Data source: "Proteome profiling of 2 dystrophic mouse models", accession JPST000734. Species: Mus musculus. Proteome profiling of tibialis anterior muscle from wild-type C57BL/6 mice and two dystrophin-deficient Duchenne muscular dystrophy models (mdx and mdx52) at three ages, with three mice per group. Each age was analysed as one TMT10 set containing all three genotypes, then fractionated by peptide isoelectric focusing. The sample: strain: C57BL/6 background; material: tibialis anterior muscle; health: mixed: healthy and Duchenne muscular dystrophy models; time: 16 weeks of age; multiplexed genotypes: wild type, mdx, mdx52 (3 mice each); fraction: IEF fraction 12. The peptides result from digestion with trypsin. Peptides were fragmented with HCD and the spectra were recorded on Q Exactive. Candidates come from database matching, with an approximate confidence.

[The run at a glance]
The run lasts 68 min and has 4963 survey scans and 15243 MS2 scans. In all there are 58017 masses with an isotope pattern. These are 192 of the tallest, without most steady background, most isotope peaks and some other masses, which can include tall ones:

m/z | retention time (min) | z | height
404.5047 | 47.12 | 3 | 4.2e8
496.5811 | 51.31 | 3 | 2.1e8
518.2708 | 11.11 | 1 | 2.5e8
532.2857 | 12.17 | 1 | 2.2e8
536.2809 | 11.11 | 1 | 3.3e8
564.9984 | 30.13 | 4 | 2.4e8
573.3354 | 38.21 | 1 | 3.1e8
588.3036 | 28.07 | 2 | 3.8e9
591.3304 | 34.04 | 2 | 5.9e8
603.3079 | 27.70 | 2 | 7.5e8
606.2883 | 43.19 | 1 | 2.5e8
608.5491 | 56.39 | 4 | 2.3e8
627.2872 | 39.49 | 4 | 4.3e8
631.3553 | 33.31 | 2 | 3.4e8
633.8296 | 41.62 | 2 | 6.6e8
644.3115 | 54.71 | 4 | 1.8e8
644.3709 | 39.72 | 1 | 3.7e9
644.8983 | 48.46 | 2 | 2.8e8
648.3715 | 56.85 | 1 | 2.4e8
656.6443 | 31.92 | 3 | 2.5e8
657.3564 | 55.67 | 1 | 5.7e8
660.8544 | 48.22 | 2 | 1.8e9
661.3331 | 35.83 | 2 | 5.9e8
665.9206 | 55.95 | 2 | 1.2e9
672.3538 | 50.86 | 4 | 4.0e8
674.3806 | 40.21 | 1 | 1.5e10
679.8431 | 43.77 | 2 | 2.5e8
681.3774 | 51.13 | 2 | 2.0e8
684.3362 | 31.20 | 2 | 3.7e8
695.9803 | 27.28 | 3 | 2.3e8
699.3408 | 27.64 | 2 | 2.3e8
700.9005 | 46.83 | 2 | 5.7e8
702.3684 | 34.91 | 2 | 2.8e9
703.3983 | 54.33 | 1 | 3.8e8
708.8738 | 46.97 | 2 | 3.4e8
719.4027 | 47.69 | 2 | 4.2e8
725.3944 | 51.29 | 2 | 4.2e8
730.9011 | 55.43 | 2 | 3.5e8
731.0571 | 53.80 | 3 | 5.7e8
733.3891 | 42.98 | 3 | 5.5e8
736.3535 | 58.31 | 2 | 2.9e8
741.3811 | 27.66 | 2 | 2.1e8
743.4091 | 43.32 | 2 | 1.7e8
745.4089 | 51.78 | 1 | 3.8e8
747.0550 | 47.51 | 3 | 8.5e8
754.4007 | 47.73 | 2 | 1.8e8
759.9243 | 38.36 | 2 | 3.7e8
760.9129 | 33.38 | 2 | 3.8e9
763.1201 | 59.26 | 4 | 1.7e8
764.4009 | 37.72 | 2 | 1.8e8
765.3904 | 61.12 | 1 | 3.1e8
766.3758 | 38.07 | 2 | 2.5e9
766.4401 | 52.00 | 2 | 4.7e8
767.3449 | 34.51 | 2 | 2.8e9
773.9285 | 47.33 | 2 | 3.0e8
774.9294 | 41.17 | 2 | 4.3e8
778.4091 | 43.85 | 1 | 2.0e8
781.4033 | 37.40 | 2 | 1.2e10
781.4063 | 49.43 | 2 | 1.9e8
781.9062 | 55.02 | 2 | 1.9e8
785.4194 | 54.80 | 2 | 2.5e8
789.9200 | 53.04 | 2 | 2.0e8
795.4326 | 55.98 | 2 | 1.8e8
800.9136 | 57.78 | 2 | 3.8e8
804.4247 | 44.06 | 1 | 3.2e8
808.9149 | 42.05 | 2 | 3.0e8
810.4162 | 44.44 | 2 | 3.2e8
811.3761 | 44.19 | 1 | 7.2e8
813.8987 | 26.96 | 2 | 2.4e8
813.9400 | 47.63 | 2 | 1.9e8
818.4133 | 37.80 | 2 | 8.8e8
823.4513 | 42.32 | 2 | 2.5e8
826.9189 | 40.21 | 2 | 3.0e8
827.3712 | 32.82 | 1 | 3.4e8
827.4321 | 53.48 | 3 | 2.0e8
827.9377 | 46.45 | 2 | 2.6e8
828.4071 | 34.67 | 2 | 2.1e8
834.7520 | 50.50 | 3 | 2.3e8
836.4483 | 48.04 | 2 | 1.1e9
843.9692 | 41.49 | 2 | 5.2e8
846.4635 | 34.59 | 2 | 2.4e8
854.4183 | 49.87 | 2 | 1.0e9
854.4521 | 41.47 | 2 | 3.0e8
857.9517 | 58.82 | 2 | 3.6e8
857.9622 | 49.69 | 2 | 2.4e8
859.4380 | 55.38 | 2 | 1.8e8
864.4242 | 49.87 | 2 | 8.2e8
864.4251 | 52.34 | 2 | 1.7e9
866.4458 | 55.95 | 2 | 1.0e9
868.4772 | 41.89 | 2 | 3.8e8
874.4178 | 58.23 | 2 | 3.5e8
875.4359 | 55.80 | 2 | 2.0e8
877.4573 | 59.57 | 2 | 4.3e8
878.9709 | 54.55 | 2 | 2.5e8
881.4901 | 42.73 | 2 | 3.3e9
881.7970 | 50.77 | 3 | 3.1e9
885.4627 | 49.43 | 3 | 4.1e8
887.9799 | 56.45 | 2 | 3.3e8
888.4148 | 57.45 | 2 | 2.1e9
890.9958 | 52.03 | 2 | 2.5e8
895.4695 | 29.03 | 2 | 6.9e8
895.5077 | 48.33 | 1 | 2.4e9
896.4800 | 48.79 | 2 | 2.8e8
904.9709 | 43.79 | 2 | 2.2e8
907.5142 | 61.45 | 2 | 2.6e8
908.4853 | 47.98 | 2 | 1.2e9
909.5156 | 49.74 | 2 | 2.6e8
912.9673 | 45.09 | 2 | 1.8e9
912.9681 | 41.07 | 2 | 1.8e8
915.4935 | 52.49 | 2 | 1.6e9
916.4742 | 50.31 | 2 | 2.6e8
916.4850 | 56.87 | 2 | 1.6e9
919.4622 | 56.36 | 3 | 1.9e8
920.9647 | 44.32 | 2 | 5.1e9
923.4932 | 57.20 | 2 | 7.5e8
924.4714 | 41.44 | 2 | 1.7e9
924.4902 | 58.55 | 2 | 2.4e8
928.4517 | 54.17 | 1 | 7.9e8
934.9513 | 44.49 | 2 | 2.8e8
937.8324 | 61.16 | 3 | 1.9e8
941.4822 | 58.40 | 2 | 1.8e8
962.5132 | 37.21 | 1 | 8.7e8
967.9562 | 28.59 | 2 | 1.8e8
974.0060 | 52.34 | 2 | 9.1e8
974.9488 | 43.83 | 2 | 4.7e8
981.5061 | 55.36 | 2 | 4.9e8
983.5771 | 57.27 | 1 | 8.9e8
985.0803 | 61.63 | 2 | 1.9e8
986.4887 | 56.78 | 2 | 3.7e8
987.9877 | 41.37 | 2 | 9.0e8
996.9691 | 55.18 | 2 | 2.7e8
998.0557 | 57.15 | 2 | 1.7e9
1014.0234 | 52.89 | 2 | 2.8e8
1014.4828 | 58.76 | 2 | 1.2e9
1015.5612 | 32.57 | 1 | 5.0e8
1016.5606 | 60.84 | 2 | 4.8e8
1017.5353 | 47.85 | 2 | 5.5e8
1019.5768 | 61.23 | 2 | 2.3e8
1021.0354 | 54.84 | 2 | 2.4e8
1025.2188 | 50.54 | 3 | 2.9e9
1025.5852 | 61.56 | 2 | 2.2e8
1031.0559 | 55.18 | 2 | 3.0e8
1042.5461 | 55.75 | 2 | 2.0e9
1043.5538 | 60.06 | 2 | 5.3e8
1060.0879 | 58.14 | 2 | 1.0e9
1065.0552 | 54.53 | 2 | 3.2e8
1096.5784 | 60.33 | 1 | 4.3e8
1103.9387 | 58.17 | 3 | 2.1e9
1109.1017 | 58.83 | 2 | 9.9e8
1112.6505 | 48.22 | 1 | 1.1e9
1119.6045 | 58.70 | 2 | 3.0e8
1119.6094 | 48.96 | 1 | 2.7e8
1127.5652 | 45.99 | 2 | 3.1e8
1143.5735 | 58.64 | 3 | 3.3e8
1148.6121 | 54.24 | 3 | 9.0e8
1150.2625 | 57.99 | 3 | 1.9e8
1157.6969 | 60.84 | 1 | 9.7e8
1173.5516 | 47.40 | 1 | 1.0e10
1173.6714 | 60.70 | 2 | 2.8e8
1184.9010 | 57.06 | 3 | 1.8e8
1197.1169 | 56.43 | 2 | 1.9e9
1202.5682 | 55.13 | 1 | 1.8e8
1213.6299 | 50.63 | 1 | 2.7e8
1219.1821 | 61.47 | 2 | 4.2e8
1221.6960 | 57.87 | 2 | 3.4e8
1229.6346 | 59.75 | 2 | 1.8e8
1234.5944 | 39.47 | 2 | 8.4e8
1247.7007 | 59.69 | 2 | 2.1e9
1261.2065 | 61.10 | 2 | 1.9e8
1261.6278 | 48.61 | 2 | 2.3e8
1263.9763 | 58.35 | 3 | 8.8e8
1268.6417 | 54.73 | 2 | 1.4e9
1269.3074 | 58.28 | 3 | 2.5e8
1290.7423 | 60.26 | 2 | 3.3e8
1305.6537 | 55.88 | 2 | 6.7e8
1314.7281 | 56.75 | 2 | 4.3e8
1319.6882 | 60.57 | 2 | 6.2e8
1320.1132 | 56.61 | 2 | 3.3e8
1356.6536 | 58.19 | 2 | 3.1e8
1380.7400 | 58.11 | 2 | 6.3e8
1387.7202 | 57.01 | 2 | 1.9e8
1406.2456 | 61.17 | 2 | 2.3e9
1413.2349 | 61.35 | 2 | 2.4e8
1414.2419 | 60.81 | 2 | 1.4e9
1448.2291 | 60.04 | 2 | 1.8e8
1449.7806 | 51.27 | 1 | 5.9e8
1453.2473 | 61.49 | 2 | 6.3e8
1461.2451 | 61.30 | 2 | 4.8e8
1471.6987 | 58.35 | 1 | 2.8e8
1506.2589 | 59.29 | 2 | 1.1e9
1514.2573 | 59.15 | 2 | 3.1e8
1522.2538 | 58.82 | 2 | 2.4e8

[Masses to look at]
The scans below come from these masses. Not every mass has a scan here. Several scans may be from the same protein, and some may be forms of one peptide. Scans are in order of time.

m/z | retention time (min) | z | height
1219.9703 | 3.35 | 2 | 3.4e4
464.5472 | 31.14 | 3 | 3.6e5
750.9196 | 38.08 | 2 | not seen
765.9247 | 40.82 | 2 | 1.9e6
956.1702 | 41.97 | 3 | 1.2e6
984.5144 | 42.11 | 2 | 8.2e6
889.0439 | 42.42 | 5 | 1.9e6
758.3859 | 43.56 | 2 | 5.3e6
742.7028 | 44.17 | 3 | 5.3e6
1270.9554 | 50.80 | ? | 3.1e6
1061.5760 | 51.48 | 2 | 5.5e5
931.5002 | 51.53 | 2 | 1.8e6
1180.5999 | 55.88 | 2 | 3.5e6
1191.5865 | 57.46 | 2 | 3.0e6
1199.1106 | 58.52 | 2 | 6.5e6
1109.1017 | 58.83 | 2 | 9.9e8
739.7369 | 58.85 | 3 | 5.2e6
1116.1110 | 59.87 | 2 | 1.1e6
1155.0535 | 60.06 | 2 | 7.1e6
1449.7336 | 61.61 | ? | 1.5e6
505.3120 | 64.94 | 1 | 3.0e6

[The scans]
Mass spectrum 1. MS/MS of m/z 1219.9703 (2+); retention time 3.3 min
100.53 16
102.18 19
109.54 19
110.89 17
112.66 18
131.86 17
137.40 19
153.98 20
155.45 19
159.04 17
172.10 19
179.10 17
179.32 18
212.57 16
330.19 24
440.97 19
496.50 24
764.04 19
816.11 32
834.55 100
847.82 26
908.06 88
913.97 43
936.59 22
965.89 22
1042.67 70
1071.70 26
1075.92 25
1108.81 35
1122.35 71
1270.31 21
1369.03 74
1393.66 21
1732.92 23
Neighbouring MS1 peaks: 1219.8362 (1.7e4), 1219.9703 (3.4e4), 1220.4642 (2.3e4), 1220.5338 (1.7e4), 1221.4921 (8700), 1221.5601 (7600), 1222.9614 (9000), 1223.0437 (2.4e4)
Peak labels: -
Rank 1: no peptide assigned

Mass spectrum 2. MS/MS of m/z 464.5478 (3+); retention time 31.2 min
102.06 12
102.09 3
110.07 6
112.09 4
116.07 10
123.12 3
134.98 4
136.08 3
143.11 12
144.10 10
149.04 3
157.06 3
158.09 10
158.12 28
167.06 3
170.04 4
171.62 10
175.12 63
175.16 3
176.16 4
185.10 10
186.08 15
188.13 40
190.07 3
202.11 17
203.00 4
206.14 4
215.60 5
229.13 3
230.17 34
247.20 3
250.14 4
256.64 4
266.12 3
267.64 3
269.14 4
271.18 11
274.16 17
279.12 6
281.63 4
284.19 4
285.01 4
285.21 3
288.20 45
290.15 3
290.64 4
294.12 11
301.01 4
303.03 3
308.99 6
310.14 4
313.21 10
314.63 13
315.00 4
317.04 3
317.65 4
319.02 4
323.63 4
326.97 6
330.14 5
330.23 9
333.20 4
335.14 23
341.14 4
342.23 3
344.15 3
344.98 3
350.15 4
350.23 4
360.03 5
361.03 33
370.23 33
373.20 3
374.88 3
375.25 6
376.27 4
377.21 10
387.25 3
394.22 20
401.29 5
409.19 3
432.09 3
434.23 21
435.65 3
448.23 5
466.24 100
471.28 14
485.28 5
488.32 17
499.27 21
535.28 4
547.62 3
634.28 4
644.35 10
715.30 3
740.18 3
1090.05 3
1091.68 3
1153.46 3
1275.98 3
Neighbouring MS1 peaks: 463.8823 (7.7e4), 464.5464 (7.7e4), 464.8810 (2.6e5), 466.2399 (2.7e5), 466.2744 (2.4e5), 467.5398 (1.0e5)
Peak labels: -
Rank 1: no confident match

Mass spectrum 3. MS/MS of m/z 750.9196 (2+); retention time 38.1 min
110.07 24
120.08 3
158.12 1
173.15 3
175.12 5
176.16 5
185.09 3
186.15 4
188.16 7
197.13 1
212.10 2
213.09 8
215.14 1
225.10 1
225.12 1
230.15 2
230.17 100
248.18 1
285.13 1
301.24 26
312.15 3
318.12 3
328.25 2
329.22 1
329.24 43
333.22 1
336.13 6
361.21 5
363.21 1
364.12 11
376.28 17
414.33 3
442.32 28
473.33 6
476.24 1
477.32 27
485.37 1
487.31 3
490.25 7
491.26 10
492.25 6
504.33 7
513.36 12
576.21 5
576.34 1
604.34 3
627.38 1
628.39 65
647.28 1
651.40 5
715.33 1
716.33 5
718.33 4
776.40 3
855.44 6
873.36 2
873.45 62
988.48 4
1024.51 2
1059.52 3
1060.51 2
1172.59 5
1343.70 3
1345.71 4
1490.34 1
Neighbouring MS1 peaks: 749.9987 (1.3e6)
Peak labels: 376.28 is y1; 477.32 is y2; 776.40 is y5; 873.45 is y6; 988.48 is y7; 1059.52 is y8; 1172.59 is y9; 329.24 is b1; 442.32 is b2; 513.36 is b3; 628.39 is b4; 1024.51 is b8; 855.44 is y6-H2O; 301.24 is a1; 414.33 is a2; 485.37 is a3; 185.09 is int(PS); 213.09 is int(DP); 230.17 is whole tag
Rank 1: [TMT6plex]-VLADPSD[Dehydrated]DTK[TMT6plex]
Match probability: 35%
Competing matches: [TMT6plex]-VLADPSDD[Dehydrated]TK[TMT6plex], 35%; [TMT6plex]-VLADPS[Dehydrated]DDTK[TMT6plex], 15%

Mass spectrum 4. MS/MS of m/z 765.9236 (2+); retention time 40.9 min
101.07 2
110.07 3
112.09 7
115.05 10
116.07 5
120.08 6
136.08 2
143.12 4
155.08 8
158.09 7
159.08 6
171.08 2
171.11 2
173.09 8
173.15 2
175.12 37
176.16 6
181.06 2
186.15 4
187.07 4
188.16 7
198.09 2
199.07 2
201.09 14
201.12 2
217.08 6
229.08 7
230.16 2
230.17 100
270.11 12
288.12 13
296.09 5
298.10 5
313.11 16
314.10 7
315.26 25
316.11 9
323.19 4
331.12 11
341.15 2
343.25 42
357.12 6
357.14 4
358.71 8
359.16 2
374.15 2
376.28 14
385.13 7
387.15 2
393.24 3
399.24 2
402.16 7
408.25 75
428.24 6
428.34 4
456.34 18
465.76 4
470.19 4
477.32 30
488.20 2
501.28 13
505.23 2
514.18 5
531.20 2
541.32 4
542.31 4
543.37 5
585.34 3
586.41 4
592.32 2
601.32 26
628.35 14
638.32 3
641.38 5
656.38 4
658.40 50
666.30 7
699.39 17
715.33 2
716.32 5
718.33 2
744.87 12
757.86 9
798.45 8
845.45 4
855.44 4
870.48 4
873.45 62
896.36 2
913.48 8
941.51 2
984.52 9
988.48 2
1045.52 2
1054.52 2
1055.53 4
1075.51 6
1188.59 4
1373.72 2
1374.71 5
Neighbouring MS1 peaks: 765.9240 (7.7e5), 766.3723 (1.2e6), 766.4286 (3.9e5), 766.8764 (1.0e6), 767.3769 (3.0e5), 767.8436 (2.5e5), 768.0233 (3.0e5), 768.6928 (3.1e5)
Peak labels: 376.28 is y1; 477.32 is y2; 873.45 is y6; 988.48 is y7; 1075.51 is y8; 1188.59 is y9; 343.25 is b1; 456.34 is b2; 543.37 is b3; 658.40 is b4; 1054.52 is b8; 855.44 is y6-H2O; 315.26 is a1; 428.34 is a2; 296.09 is int(D[Dehydrated]DT-H2O); 314.10 is int(D[Dehydrated]DT); 387.15 is int(SDPS); 230.17 is whole tag
Rank 1: [TMT6plex]-ILSDPSD[Dehydrated]DTK[TMT6plex]
Match probability: 35%
Competing matches: [TMT6plex]-ILSDPSDD[Dehydrated]TK[TMT6plex], 35%; [TMT6plex]-ILSDPS[Dehydrated]DDTK[TMT6plex], 15%

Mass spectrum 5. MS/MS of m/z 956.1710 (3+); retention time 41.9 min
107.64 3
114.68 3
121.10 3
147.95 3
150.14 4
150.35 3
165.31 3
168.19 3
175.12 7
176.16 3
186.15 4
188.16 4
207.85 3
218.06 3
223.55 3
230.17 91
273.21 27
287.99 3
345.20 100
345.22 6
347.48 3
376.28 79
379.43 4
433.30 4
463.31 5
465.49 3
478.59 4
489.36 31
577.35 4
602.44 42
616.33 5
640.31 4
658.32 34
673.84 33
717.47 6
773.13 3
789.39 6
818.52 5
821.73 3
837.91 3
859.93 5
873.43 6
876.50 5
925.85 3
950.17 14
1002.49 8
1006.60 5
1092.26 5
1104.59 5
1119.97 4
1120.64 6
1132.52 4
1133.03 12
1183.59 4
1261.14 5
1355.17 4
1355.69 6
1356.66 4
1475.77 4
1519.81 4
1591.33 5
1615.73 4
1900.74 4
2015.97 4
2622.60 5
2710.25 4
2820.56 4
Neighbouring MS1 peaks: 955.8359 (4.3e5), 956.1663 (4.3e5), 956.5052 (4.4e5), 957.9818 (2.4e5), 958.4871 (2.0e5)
Peak labels: 376.28 is y1; 489.36 is y2; 602.44 is y3; 717.47 is y4; 818.52 is y5; 1006.60 is y7; 1120.64 is y8; 1519.81 is y13; 1104.59 is y17^2+; 345.20 is b1; 658.32 is b4; 616.33 is b7^2+; 673.84 is b8^2+; 789.39 is b11^2+; 837.91 is b12^2+; 873.43 is b13^2+; 1132.52 is b18^2+; 640.31 is b4-H2O; 950.17 is precursor-NH3^3+; 230.17 is whole tag; 1133.03 is b18^2+ M+1
Rank 1: [TMT6plex]-DPTDESK[TMT6plex]DSSGPANSTTDLLK[TMT6plex] at M+1
Match probability: 99%
Competing matches: none close

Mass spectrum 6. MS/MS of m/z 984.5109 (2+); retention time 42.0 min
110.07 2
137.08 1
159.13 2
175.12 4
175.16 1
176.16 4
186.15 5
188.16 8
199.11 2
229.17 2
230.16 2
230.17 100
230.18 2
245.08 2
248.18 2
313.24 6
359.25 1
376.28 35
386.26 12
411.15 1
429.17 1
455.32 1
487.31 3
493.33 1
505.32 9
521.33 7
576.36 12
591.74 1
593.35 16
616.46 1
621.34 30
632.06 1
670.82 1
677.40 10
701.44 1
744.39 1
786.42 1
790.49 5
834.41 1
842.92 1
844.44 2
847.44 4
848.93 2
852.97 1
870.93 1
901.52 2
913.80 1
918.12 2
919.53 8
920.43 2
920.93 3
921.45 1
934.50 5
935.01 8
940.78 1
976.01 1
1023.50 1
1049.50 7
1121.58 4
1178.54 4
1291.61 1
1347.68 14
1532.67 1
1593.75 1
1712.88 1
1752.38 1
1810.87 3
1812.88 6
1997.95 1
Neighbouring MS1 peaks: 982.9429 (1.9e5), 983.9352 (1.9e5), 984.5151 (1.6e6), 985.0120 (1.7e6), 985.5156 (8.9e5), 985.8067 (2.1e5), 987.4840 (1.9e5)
Peak labels: 376.28 is y1; 505.32 is y2; 576.36 is y3; 677.40 is y4; 790.49 is y5; 919.53 is y6; 1121.58 is y8; 1347.68 is y10; 621.34 is b2; 847.44 is b4; 1049.50 is b6; 1178.54 is b7; 1291.61 is b8; 359.25 is y1-NH3; 487.31 is y2-H2O; 901.52 is y6-H2O; 593.35 is a2; 976.01 is precursor-NH3^2+; 245.08 is int(DE); 230.17 is whole tag
Rank 1: [TMT6plex]-YK[Succinyl]PESDELTAEK[TMT6plex]
Match probability: 90%
Competing matches: none close

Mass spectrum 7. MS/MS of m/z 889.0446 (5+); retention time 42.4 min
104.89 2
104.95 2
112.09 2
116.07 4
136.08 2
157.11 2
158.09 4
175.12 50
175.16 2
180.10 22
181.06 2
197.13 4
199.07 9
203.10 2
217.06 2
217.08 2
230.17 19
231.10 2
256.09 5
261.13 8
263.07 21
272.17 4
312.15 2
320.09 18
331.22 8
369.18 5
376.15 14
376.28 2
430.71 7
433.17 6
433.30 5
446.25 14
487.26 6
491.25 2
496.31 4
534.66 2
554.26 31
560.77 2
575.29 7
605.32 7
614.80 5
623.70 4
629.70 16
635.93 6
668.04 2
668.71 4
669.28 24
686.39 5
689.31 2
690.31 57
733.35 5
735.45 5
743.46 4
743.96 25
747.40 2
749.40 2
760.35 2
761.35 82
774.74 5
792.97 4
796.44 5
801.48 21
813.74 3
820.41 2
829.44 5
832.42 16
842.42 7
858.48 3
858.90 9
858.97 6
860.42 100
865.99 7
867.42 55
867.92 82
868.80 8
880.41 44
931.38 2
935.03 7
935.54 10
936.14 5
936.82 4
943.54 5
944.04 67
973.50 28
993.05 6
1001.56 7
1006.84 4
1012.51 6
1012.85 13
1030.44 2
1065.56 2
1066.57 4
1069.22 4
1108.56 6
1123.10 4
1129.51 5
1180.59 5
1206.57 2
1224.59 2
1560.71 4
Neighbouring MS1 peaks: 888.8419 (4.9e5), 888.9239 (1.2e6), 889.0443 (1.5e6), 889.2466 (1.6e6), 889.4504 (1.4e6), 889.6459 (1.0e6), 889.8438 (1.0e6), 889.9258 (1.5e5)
Peak labels: 175.12 is y1; 635.93 is y6^2+; 743.96 is y8^2+; 496.31 is y8^3+; 801.48 is y9^2+; 534.66 is y9^3+; 944.04 is y12^2+; 629.70 is y12^3+; 1001.56 is y13^2+; 668.04 is y13^3+; 1123.10 is y15^2+; 1012.51 is y23^3+; 1069.22 is y25^3+; 331.22 is b1; 446.25 is b2; 575.29 is b3; 690.31 is b4; 761.35 is b5; 860.42 is b6; 973.50 is b7; 157.11 is y1-H2O; 158.09 is y1-NH3; 735.45 is y8-NH3^2+; 792.97 is y9-NH3^2+; 935.03 is y12-H2O^2+; 935.54 is y12-NH3^2+; 993.05 is y13-NH3^2+; 733.35 is a5; 832.42 is a6; 199.07 is int(ES-H2O); 203.10 is int(TE-CO); 217.08 is int(ES); 231.10 is int(TE); 261.13 is int(LM[Oxidation]); 263.07 is int(M[Oxidation]D); 320.09 is int(M[Oxidation]DG); 376.15 is int(LM[Oxidation]D); 433.17 is int(LM[Oxidation]DG); 112.09 is imm R-NH3; 230.17 is whole tag; 1012.85 is y23^3+ M+1
Rank 1: [TMT6plex]-TDEDAVLM[Oxidation]DGLTESDTASVNEN[Deamidated]GLDDSEK[TMT6plex]K[TMT6plex]PQRR at M+1
Match probability: 90%
Competing matches: none close

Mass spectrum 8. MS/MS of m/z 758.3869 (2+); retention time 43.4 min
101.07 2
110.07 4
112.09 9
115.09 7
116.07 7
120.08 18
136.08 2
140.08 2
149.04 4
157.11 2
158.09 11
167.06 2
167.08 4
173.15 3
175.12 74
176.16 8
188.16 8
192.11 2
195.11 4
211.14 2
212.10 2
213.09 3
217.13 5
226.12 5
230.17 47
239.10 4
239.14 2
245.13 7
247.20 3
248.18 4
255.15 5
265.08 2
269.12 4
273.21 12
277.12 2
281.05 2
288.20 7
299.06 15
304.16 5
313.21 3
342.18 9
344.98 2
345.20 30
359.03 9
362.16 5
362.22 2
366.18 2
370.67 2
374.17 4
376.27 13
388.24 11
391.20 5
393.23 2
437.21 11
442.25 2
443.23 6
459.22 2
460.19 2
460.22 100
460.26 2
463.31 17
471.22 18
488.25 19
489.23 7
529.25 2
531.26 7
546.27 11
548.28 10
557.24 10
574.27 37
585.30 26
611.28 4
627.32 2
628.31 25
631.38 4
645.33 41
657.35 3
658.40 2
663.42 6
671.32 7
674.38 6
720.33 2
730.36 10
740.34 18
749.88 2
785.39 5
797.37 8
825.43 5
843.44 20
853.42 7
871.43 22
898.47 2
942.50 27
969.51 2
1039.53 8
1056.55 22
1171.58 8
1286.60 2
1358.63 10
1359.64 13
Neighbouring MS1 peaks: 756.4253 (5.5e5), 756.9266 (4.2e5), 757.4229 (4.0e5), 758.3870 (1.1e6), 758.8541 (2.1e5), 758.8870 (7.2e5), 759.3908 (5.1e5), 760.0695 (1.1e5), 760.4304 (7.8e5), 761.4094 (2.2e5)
Peak labels: 175.12 is y1; 304.16 is y2; 548.28 is y4; 645.33 is y5; 942.50 is y8; 1056.55 is y9; 1171.58 is y10; 345.20 is b1; 460.22 is b2; 574.27 is b3; 671.32 is b4; 871.43 is b6; 157.11 is y1-H2O; 158.09 is y1-NH3; 531.26 is y4-NH3; 627.32 is y5-H2O; 628.31 is y5-NH3; 1039.53 is y9-NH3; 557.24 is b3-NH3; 740.34 is b5-H2O; 853.42 is b6-H2O; 546.27 is a3; 843.44 is a6; 749.88 is precursor-NH3^2+; 195.11 is int(PP); 211.14 is int(LP); 212.10 is int(NP); 217.13 is int(PF-CO); 245.13 is int(PF); 277.12 is int(FE); 342.18 is int(PPF); 374.17 is int(PFE); 471.22 is int(PPFE); 112.09 is imm R-NH3; 120.08 is imm F; 230.17 is whole tag
Rank 1: [TMT6plex]-DDNPSLPPFER
Match probability: 99%
Competing matches: none close

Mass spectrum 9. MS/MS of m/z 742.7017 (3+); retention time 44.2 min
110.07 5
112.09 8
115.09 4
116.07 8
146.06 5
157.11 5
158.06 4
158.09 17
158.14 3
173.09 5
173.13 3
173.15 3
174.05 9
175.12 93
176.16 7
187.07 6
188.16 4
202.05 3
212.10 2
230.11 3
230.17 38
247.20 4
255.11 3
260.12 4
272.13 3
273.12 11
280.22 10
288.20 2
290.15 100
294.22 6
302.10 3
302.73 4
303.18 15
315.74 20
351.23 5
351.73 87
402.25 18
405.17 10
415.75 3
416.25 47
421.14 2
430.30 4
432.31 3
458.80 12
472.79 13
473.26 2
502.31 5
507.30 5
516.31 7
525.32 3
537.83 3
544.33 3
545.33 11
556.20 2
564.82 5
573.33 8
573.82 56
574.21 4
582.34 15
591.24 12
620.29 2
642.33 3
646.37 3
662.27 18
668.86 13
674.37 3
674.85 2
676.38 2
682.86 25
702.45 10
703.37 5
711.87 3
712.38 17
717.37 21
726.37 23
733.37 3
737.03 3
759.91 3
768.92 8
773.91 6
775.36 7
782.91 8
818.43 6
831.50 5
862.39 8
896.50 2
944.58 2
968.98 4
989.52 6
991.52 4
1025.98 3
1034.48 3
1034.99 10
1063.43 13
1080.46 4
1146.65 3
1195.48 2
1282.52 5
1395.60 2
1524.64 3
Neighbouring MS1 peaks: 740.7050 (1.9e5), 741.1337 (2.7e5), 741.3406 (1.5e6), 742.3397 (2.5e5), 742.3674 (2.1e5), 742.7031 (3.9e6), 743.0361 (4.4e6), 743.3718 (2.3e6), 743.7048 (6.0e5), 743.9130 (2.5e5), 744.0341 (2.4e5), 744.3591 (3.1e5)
Peak labels: 175.12 is y1; 290.15 is y2; 405.17 is y3; 591.24 is y5; 662.27 is y6; 775.36 is y7; 862.39 is y8; 1080.46 is y9; 1195.48 is y10; 1282.52 is y11; 1395.60 is y12; 1524.64 is y13; 294.22 is b1^2+; 702.45 is b2; 351.73 is b2^2+; 831.50 is b3; 416.25 is b3^2+; 944.58 is b4; 472.79 is b4^2+; 516.31 is b5^2+; 1146.65 is b6; 573.82 is b6^2+; 682.86 is b7^2+; 726.37 is b8^2+; 782.91 is b9^2+; 818.43 is b10^2+; 968.98 is b13^2+; 157.11 is y1-H2O; 158.09 is y1-NH3; 272.13 is y2-H2O; 273.12 is y2-NH3; 574.21 is y5-NH3; 1063.43 is y9-NH3; 507.30 is b5-H2O^2+; 564.82 is b6-H2O^2+; 717.37 is b8-H2O^2+; 773.91 is b9-H2O^2+; 187.07 is int(GE); 302.10 is int(GED); 421.14 is int(SDW[Dioxidation]); 112.09 is imm R-NH3; 230.17 is whole tag
Rank 1: [TMT6plex]-K[TMT6plex]DELSDW[Dioxidation]SLAGEDDR
Match probability: 90%
Competing matches: none close

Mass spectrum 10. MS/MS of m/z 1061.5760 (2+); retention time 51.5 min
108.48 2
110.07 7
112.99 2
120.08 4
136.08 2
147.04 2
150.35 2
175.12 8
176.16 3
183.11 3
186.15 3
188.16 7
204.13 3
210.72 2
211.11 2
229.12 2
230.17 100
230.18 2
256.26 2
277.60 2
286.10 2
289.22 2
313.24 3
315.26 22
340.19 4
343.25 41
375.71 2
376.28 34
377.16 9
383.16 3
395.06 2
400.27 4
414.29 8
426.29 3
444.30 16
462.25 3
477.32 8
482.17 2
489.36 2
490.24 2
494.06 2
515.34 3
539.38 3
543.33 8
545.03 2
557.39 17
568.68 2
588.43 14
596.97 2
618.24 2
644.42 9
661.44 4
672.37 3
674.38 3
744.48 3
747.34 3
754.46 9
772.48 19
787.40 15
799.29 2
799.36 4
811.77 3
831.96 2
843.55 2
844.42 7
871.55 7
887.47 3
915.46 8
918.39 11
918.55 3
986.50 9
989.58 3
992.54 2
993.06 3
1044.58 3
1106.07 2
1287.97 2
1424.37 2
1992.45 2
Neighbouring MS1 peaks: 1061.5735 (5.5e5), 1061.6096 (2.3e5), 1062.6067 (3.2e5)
Peak labels: 376.28 is y1; 588.43 is y3; 918.55 is y7; 989.58 is y8; 343.25 is b1; 414.29 is b2; 543.33 is b3; 672.37 is b4; 787.40 is b5; 844.42 is b6; 915.46 is b7; 986.50 is b8; 315.26 is a1; 515.34 is a3; 887.47 is a7; 120.08 is imm F; 230.17 is whole tag
Rank 1: [TMT6plex]-IAEEN[Deamidated]GAAFAGGTDLVK[TMT6plex]
Match probability: 98%
Competing matches: none close

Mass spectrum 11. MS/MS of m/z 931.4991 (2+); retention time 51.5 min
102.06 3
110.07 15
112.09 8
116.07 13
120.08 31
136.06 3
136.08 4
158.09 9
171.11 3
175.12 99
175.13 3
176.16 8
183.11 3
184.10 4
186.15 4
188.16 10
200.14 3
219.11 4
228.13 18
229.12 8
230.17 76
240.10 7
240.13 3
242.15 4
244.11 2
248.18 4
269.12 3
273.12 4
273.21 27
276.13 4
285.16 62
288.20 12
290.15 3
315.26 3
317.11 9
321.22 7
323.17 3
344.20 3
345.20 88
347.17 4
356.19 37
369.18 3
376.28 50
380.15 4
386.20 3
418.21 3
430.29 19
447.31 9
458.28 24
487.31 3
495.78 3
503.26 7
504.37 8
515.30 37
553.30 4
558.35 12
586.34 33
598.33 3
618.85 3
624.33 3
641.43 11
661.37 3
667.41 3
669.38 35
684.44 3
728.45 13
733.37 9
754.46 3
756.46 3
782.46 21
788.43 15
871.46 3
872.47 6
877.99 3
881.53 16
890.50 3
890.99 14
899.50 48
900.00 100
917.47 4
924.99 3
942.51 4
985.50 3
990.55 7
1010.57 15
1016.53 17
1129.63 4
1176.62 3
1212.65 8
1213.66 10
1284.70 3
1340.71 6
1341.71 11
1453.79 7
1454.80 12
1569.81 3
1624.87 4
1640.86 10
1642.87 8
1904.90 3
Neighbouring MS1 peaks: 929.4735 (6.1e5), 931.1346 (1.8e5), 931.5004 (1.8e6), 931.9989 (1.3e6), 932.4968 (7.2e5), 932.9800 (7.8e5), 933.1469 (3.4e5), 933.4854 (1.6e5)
Peak labels: 175.12 is y1; 290.15 is y2; 788.43 is y7; 917.47 is y8; 1016.53 is y9; 1129.63 is y10; 345.20 is b1; 458.28 is b2; 515.30 is b3; 586.34 is b4; 733.37 is b5; 158.09 is y1-NH3; 273.12 is y2-NH3; 386.20 is y3-NH3; 1212.65 is y11-CH4SO; 1340.71 is y13-CH4SO; 1453.79 is y14-CH4SO; 669.38 is b5-CH4SO; 782.46 is b6-CH4SO; 881.53 is b7-CH4SO; 1010.57 is b8-CH4SO; 430.29 is a2; 487.31 is a3; 558.35 is a4; 899.50 is precursor-CH4SO^2+; 242.15 is int(LGA); 102.06 is imm E; 112.09 is imm R-NH3; 230.17 is whole tag; 900.00 is precursor-CH4SO^2+ M+1; 1213.66 is y11-CH4SO M+1; 1454.80 is y14-CH4SO M+1
Rank 1: [TMT6plex]-DLGAM[Oxidation]IVEQGTVLDR
Match probability: 99%
Competing matches: none close

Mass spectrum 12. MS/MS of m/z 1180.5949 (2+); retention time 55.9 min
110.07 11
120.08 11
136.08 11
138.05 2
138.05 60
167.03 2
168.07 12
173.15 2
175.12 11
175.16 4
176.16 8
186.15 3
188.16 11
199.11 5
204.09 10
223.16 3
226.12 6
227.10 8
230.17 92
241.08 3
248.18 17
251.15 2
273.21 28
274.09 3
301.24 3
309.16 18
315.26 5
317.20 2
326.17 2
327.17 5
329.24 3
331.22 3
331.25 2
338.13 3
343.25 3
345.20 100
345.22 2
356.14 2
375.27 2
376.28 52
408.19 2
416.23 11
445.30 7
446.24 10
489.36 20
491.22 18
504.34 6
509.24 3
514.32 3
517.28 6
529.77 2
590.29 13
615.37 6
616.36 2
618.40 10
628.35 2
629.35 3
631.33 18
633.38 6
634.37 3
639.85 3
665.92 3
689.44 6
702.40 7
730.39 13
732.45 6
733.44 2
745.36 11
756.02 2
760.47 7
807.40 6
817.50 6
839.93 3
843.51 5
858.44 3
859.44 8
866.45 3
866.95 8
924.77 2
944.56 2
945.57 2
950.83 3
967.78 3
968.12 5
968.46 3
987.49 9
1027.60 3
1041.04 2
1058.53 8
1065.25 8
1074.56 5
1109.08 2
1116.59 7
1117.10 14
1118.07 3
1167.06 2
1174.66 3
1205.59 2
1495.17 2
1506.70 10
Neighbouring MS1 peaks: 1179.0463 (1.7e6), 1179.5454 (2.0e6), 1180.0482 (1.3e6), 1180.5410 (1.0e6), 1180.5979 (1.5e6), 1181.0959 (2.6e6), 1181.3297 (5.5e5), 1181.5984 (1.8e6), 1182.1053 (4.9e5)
Peak labels: 376.28 is y1; 489.36 is y2; 618.40 is y3; 689.44 is y4; 760.47 is y5; 345.20 is b1; 416.23 is b2; 517.28 is b3; 631.33 is b4; 730.39 is b5; 859.44 is b6; 987.49 is b7; 807.40 is y12-NH3^2+; 317.20 is a1; 702.40 is a5; 120.08 is imm F; 230.17 is whole tag
Rank 1: [TMT6plex]-N[Deamidated]ATNVEQSFM[Oxidation]TMAAEIK[TMT6plex]
Match probability: 65%
Competing matches: [TMT6plex]-N[Deamidated]ATNVEQSFMTM[Oxidation]AAEIK[TMT6plex], 30%

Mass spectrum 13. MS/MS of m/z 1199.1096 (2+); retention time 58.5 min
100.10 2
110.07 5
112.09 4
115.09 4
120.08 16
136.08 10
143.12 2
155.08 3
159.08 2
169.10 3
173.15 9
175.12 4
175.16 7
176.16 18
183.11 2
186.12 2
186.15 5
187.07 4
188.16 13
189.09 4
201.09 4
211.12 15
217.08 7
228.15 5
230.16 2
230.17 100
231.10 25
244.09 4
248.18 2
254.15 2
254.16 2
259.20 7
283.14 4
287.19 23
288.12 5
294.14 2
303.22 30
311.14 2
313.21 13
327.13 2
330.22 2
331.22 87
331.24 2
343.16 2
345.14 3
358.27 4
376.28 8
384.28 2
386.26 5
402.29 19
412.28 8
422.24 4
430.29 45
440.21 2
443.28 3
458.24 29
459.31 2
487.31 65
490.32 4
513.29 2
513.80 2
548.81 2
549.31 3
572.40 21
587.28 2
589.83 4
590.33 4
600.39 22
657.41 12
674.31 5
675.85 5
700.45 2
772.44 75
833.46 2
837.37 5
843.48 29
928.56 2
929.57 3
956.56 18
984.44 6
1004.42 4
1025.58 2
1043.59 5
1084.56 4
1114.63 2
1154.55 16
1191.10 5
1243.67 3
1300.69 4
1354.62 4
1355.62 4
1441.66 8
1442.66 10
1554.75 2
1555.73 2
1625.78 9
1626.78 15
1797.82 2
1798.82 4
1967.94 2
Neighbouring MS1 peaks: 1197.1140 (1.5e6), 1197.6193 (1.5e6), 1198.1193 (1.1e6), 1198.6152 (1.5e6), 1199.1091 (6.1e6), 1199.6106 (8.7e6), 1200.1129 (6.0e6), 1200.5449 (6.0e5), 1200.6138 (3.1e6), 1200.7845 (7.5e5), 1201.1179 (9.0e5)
Peak labels: 231.10 is y2; 458.24 is y4; 587.28 is y5; 674.31 is y6; 837.37 is y7; 984.44 is y8; 1154.55 is y10; 1354.62 is y12; 1441.66 is y13; 1554.75 is y14; 1625.78 is y15; 1797.82 is y17; 1967.94 is y19; 331.22 is b1; 430.29 is b2; 487.31 is b3; 600.39 is b4; 657.41 is b5; 772.44 is b6; 843.48 is b7; 956.56 is b8; 1043.59 is b9; 1114.63 is b10; 1243.67 is b11; 1300.69 is b12; 412.28 is b2-H2O; 1025.58 is b9-H2O; 303.22 is a1; 402.29 is a2; 459.31 is a3; 572.40 is a4; 928.56 is a8; 159.08 is int(SA); 187.07 is int(DA); 189.09 is int(SE-CO); 201.09 is int(AE); 217.08 is int(SE); 228.15 is int(AR); 244.09 is int(GDA); 254.16 is int(RP); 283.14 is int(FY-CO); 288.12 is int(SAE); 311.14 is int(FY); 343.16 is int(GLGD); 345.14 is int(SAEG); 112.09 is imm R-NH3; 120.08 is imm F; 136.08 is imm Y; 230.17 is whole tag; 1355.62 is y12 M+1; 1442.66 is y13 M+1; 1626.78 is y15 M+1
Rank 1: [TMT6plex]-TVGLGDAISAEGLFYSEARPD
Match probability: 99%
Competing matches: none close

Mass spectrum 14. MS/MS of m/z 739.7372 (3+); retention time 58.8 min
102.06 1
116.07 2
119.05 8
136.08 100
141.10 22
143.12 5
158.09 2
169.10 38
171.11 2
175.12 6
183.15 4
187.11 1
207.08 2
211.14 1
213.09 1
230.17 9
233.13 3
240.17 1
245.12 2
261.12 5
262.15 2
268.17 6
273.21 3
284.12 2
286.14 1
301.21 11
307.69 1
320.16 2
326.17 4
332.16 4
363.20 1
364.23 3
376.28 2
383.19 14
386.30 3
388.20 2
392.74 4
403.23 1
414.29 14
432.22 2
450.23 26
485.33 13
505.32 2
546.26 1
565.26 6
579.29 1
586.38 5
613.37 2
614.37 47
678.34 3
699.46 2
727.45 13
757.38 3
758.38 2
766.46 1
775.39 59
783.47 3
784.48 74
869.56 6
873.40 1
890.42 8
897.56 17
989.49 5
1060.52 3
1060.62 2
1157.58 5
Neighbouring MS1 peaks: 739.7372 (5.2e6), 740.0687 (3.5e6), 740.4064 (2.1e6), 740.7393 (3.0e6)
Peak labels: 175.12 is y1; 262.15 is y2; 363.20 is y3; 450.23 is y4; 565.26 is y5; 678.34 is y6; 775.39 is y7; 388.20 is y7^2+; 890.42 is y8; 989.49 is y9; 1060.52 is y10; 1157.58 is y11; 579.29 is y11^2+; 301.21 is b1; 414.29 is b2; 485.33 is b3; 614.37 is b4; 727.45 is b5; 784.48 is b6; 897.56 is b7; 1060.62 is b8; 158.09 is y1-NH3; 245.12 is y2-NH3; 432.22 is y4-H2O; 757.38 is y7-H2O; 766.46 is b6-H2O; 273.21 is a1; 386.30 is a2; 586.38 is a4; 699.46 is a5; 869.56 is a7; 141.10 is int(PA-CO); 143.12 is int(LG-CO); 169.10 is int(PA); 171.11 is int(LG); 183.15 is int(PL-CO); 211.14 is int(PL); 213.09 is int(DP); 233.13 is int(YP-CO); 261.12 is int(YP); 268.17 is int(PAV); 286.14 is int(AVD); 326.17 is int(DPL); 332.16 is int(YPA); 383.19 is int(PAVD); 102.06 is imm E; 136.08 is imm Y; 230.17 is whole tag
Rank 1: [TMT6plex]-AIAELGIYPAVDPLDSTSR
Match probability: 99%
Competing matches: none close

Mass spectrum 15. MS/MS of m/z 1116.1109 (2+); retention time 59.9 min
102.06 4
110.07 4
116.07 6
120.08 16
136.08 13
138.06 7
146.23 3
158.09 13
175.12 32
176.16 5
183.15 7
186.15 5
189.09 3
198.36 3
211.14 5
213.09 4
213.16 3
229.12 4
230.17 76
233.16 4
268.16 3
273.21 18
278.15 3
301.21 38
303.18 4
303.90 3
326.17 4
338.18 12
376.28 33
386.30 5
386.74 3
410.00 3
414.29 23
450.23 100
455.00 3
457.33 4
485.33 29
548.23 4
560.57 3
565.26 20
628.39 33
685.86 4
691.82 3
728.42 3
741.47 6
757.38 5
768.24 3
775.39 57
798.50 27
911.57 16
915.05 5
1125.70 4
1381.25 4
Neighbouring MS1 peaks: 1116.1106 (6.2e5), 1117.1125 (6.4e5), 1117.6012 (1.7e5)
Compared with scan 14, this peptide measures about 14.02 Da heavier. The peaks in common include scan 14's b1, b2, b3, y1, y4, y5 and y7. Moved by the same mass: scan 14's b4 to 628.39, b5 to 741.47, b6 to 798.50, b7 to 911.57.
Peak labels: 175.12 is y1; 450.23 is y4; 565.26 is y5; 775.39 is y7; 301.21 is b1; 414.29 is b2; 485.33 is b3; 628.39 is b4; 741.47 is b5; 798.50 is b6; 911.57 is b7; 158.09 is y1-NH3; 548.23 is y5-NH3; 757.38 is y7-H2O; 273.21 is a1; 386.30 is a2; 457.33 is a3; 183.15 is int(PL-CO); 189.09 is int(ST); 211.14 is int(PL); 213.09 is int(DP); 229.12 is int(LD); 268.16 is int(PAV); 326.17 is int(DPL); 136.08 is imm Y; 230.17 is whole tag
Rank 1: [TMT6plex]-AIAE[Methyl]LGIYPAVDPLDSTSR
Match probability: 90%
Competing matches: none close

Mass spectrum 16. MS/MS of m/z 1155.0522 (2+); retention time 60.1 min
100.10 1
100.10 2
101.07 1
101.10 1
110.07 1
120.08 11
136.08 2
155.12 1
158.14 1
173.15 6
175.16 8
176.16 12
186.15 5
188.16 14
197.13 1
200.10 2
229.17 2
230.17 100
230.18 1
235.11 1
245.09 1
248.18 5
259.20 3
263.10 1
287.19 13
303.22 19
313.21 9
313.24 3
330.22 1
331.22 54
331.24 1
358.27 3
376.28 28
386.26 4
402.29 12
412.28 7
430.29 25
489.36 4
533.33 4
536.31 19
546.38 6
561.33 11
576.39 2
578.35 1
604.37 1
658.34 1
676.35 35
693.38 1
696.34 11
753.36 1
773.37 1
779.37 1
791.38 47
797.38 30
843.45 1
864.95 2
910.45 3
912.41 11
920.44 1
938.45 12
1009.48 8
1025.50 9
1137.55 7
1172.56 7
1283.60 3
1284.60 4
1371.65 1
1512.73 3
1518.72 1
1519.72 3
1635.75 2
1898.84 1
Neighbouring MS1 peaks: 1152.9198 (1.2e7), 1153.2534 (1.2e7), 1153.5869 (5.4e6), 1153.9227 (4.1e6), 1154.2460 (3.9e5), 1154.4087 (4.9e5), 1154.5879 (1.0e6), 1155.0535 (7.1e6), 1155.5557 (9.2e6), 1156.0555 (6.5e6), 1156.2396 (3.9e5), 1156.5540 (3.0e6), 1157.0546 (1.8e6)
Peak labels: 376.28 is y1; 536.31 is y2; 696.34 is y3; 797.38 is y4; 912.41 is y5; 1025.50 is y6; 1172.56 is y7; 1371.65 is y9; 1518.72 is y10; 331.22 is b1; 430.29 is b2; 561.33 is b3; 676.35 is b4; 791.38 is b5; 938.45 is b6; 1009.48 is b7; 1137.55 is b8; 1284.60 is b9; 1512.73 is b11; 358.27 is y1-H2O; 779.37 is y4-H2O; 1283.60 is y8-NH3; 412.28 is b2-H2O; 658.34 is b4-H2O; 773.37 is b5-H2O; 920.44 is b6-H2O; 303.22 is a1; 402.29 is a2; 533.33 is a3; 910.45 is a6; 200.10 is int(AQ); 235.11 is int(DF-CO); 263.10 is int(DF); 101.07 is imm Q; 120.08 is imm F; 230.17 is whole tag
Rank 1: [TMT6plex]-TVMDDFAQFLDTC[Carbamidomethyl]C[Carbamidomethyl]K[TMT6plex]
Match probability: 99%
Competing matches: none close

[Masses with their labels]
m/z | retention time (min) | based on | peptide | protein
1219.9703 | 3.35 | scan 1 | unlabelled | -
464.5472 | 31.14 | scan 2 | unlabelled | -
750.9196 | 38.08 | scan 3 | [TMT6plex]-VLADPSD[Dehydrated]DTK[TMT6plex] (site uncertain) | Plec
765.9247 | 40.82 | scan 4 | [TMT6plex]-ILSDPSD[Dehydrated]DTK[TMT6plex] (site uncertain) | Plec (or a close relative)
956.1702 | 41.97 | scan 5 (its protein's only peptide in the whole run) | [TMT6plex]-DPTDESK[TMT6plex]DSSGPANSTTDLLK[TMT6plex] at M+1 | Tns1 (rests on one peptide)
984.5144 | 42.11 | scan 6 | [TMT6plex]-YK[Succinyl]PESDELTAEK[TMT6plex] | P4hb
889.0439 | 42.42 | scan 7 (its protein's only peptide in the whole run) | [TMT6plex]-TDEDAVLM[Oxidation]DGLTESDTASVNEN[Deamidated]GLDDSEK[TMT6plex]K[TMT6plex]PQRR at M+1 | Fxr1 (rests on one peptide)
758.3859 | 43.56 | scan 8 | [TMT6plex]-DDNPSLPPFER | Alb
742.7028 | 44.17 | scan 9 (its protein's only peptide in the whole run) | [TMT6plex]-K[TMT6plex]DELSDW[Dioxidation]SLAGEDDR | Fxr1 (rests on one peptide)
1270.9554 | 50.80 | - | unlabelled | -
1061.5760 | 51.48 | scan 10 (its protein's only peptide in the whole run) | [TMT6plex]-IAEEN[Deamidated]GAAFAGGTDLVK[TMT6plex] | Mrpl1 (rests on one peptide)
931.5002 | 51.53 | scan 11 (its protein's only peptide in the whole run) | [TMT6plex]-DLGAM[Oxidation]IVEQGTVLDR | Stx16 (rests on one peptide)
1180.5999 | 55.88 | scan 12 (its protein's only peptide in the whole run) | [TMT6plex]-N[Deamidated]ATNVEQSFM[Oxidation]TMAAEIK[TMT6plex] (site uncertain) | Rab1a (rests on one peptide)
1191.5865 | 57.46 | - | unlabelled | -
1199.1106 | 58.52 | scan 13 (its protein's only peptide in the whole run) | [TMT6plex]-TVGLGDAISAEGLFYSEARPD | Adpgk (rests on one peptide)
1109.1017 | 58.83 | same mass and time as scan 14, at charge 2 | [TMT6plex]-AIAELGIYPAVDPLDSTSR | Atp5f1b
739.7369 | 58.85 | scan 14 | [TMT6plex]-AIAELGIYPAVDPLDSTSR | Atp5f1b
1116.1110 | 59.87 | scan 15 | [TMT6plex]-AIAE[Methyl]LGIYPAVDPLDSTSR | Atp5f1b
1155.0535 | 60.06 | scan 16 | [TMT6plex]-TVMDDFAQFLDTC[Carbamidomethyl]C[Carbamidomethyl]K[TMT6plex] | Alb
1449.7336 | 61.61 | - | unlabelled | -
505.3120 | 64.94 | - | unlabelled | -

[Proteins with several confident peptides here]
- Scans 3 and 4: 2 peptides of Plectin (Plec, Q9QXS1). These scans cover residues 2986-2995 and 3645-3654 of its 4691 residues. 1 of the peptides could also come from a close relative.
- Scans 7 and 9: 2 peptides of RNA-binding protein FXR1 (Fxr1, Q61584). These scans cover residues 445-459 and 540-573 of its 677 residues.
- Scans 8 and 16: 2 peptides of Albumin (Alb, P07724). These scans cover residues 131-141 and 570-584 of its 608 residues.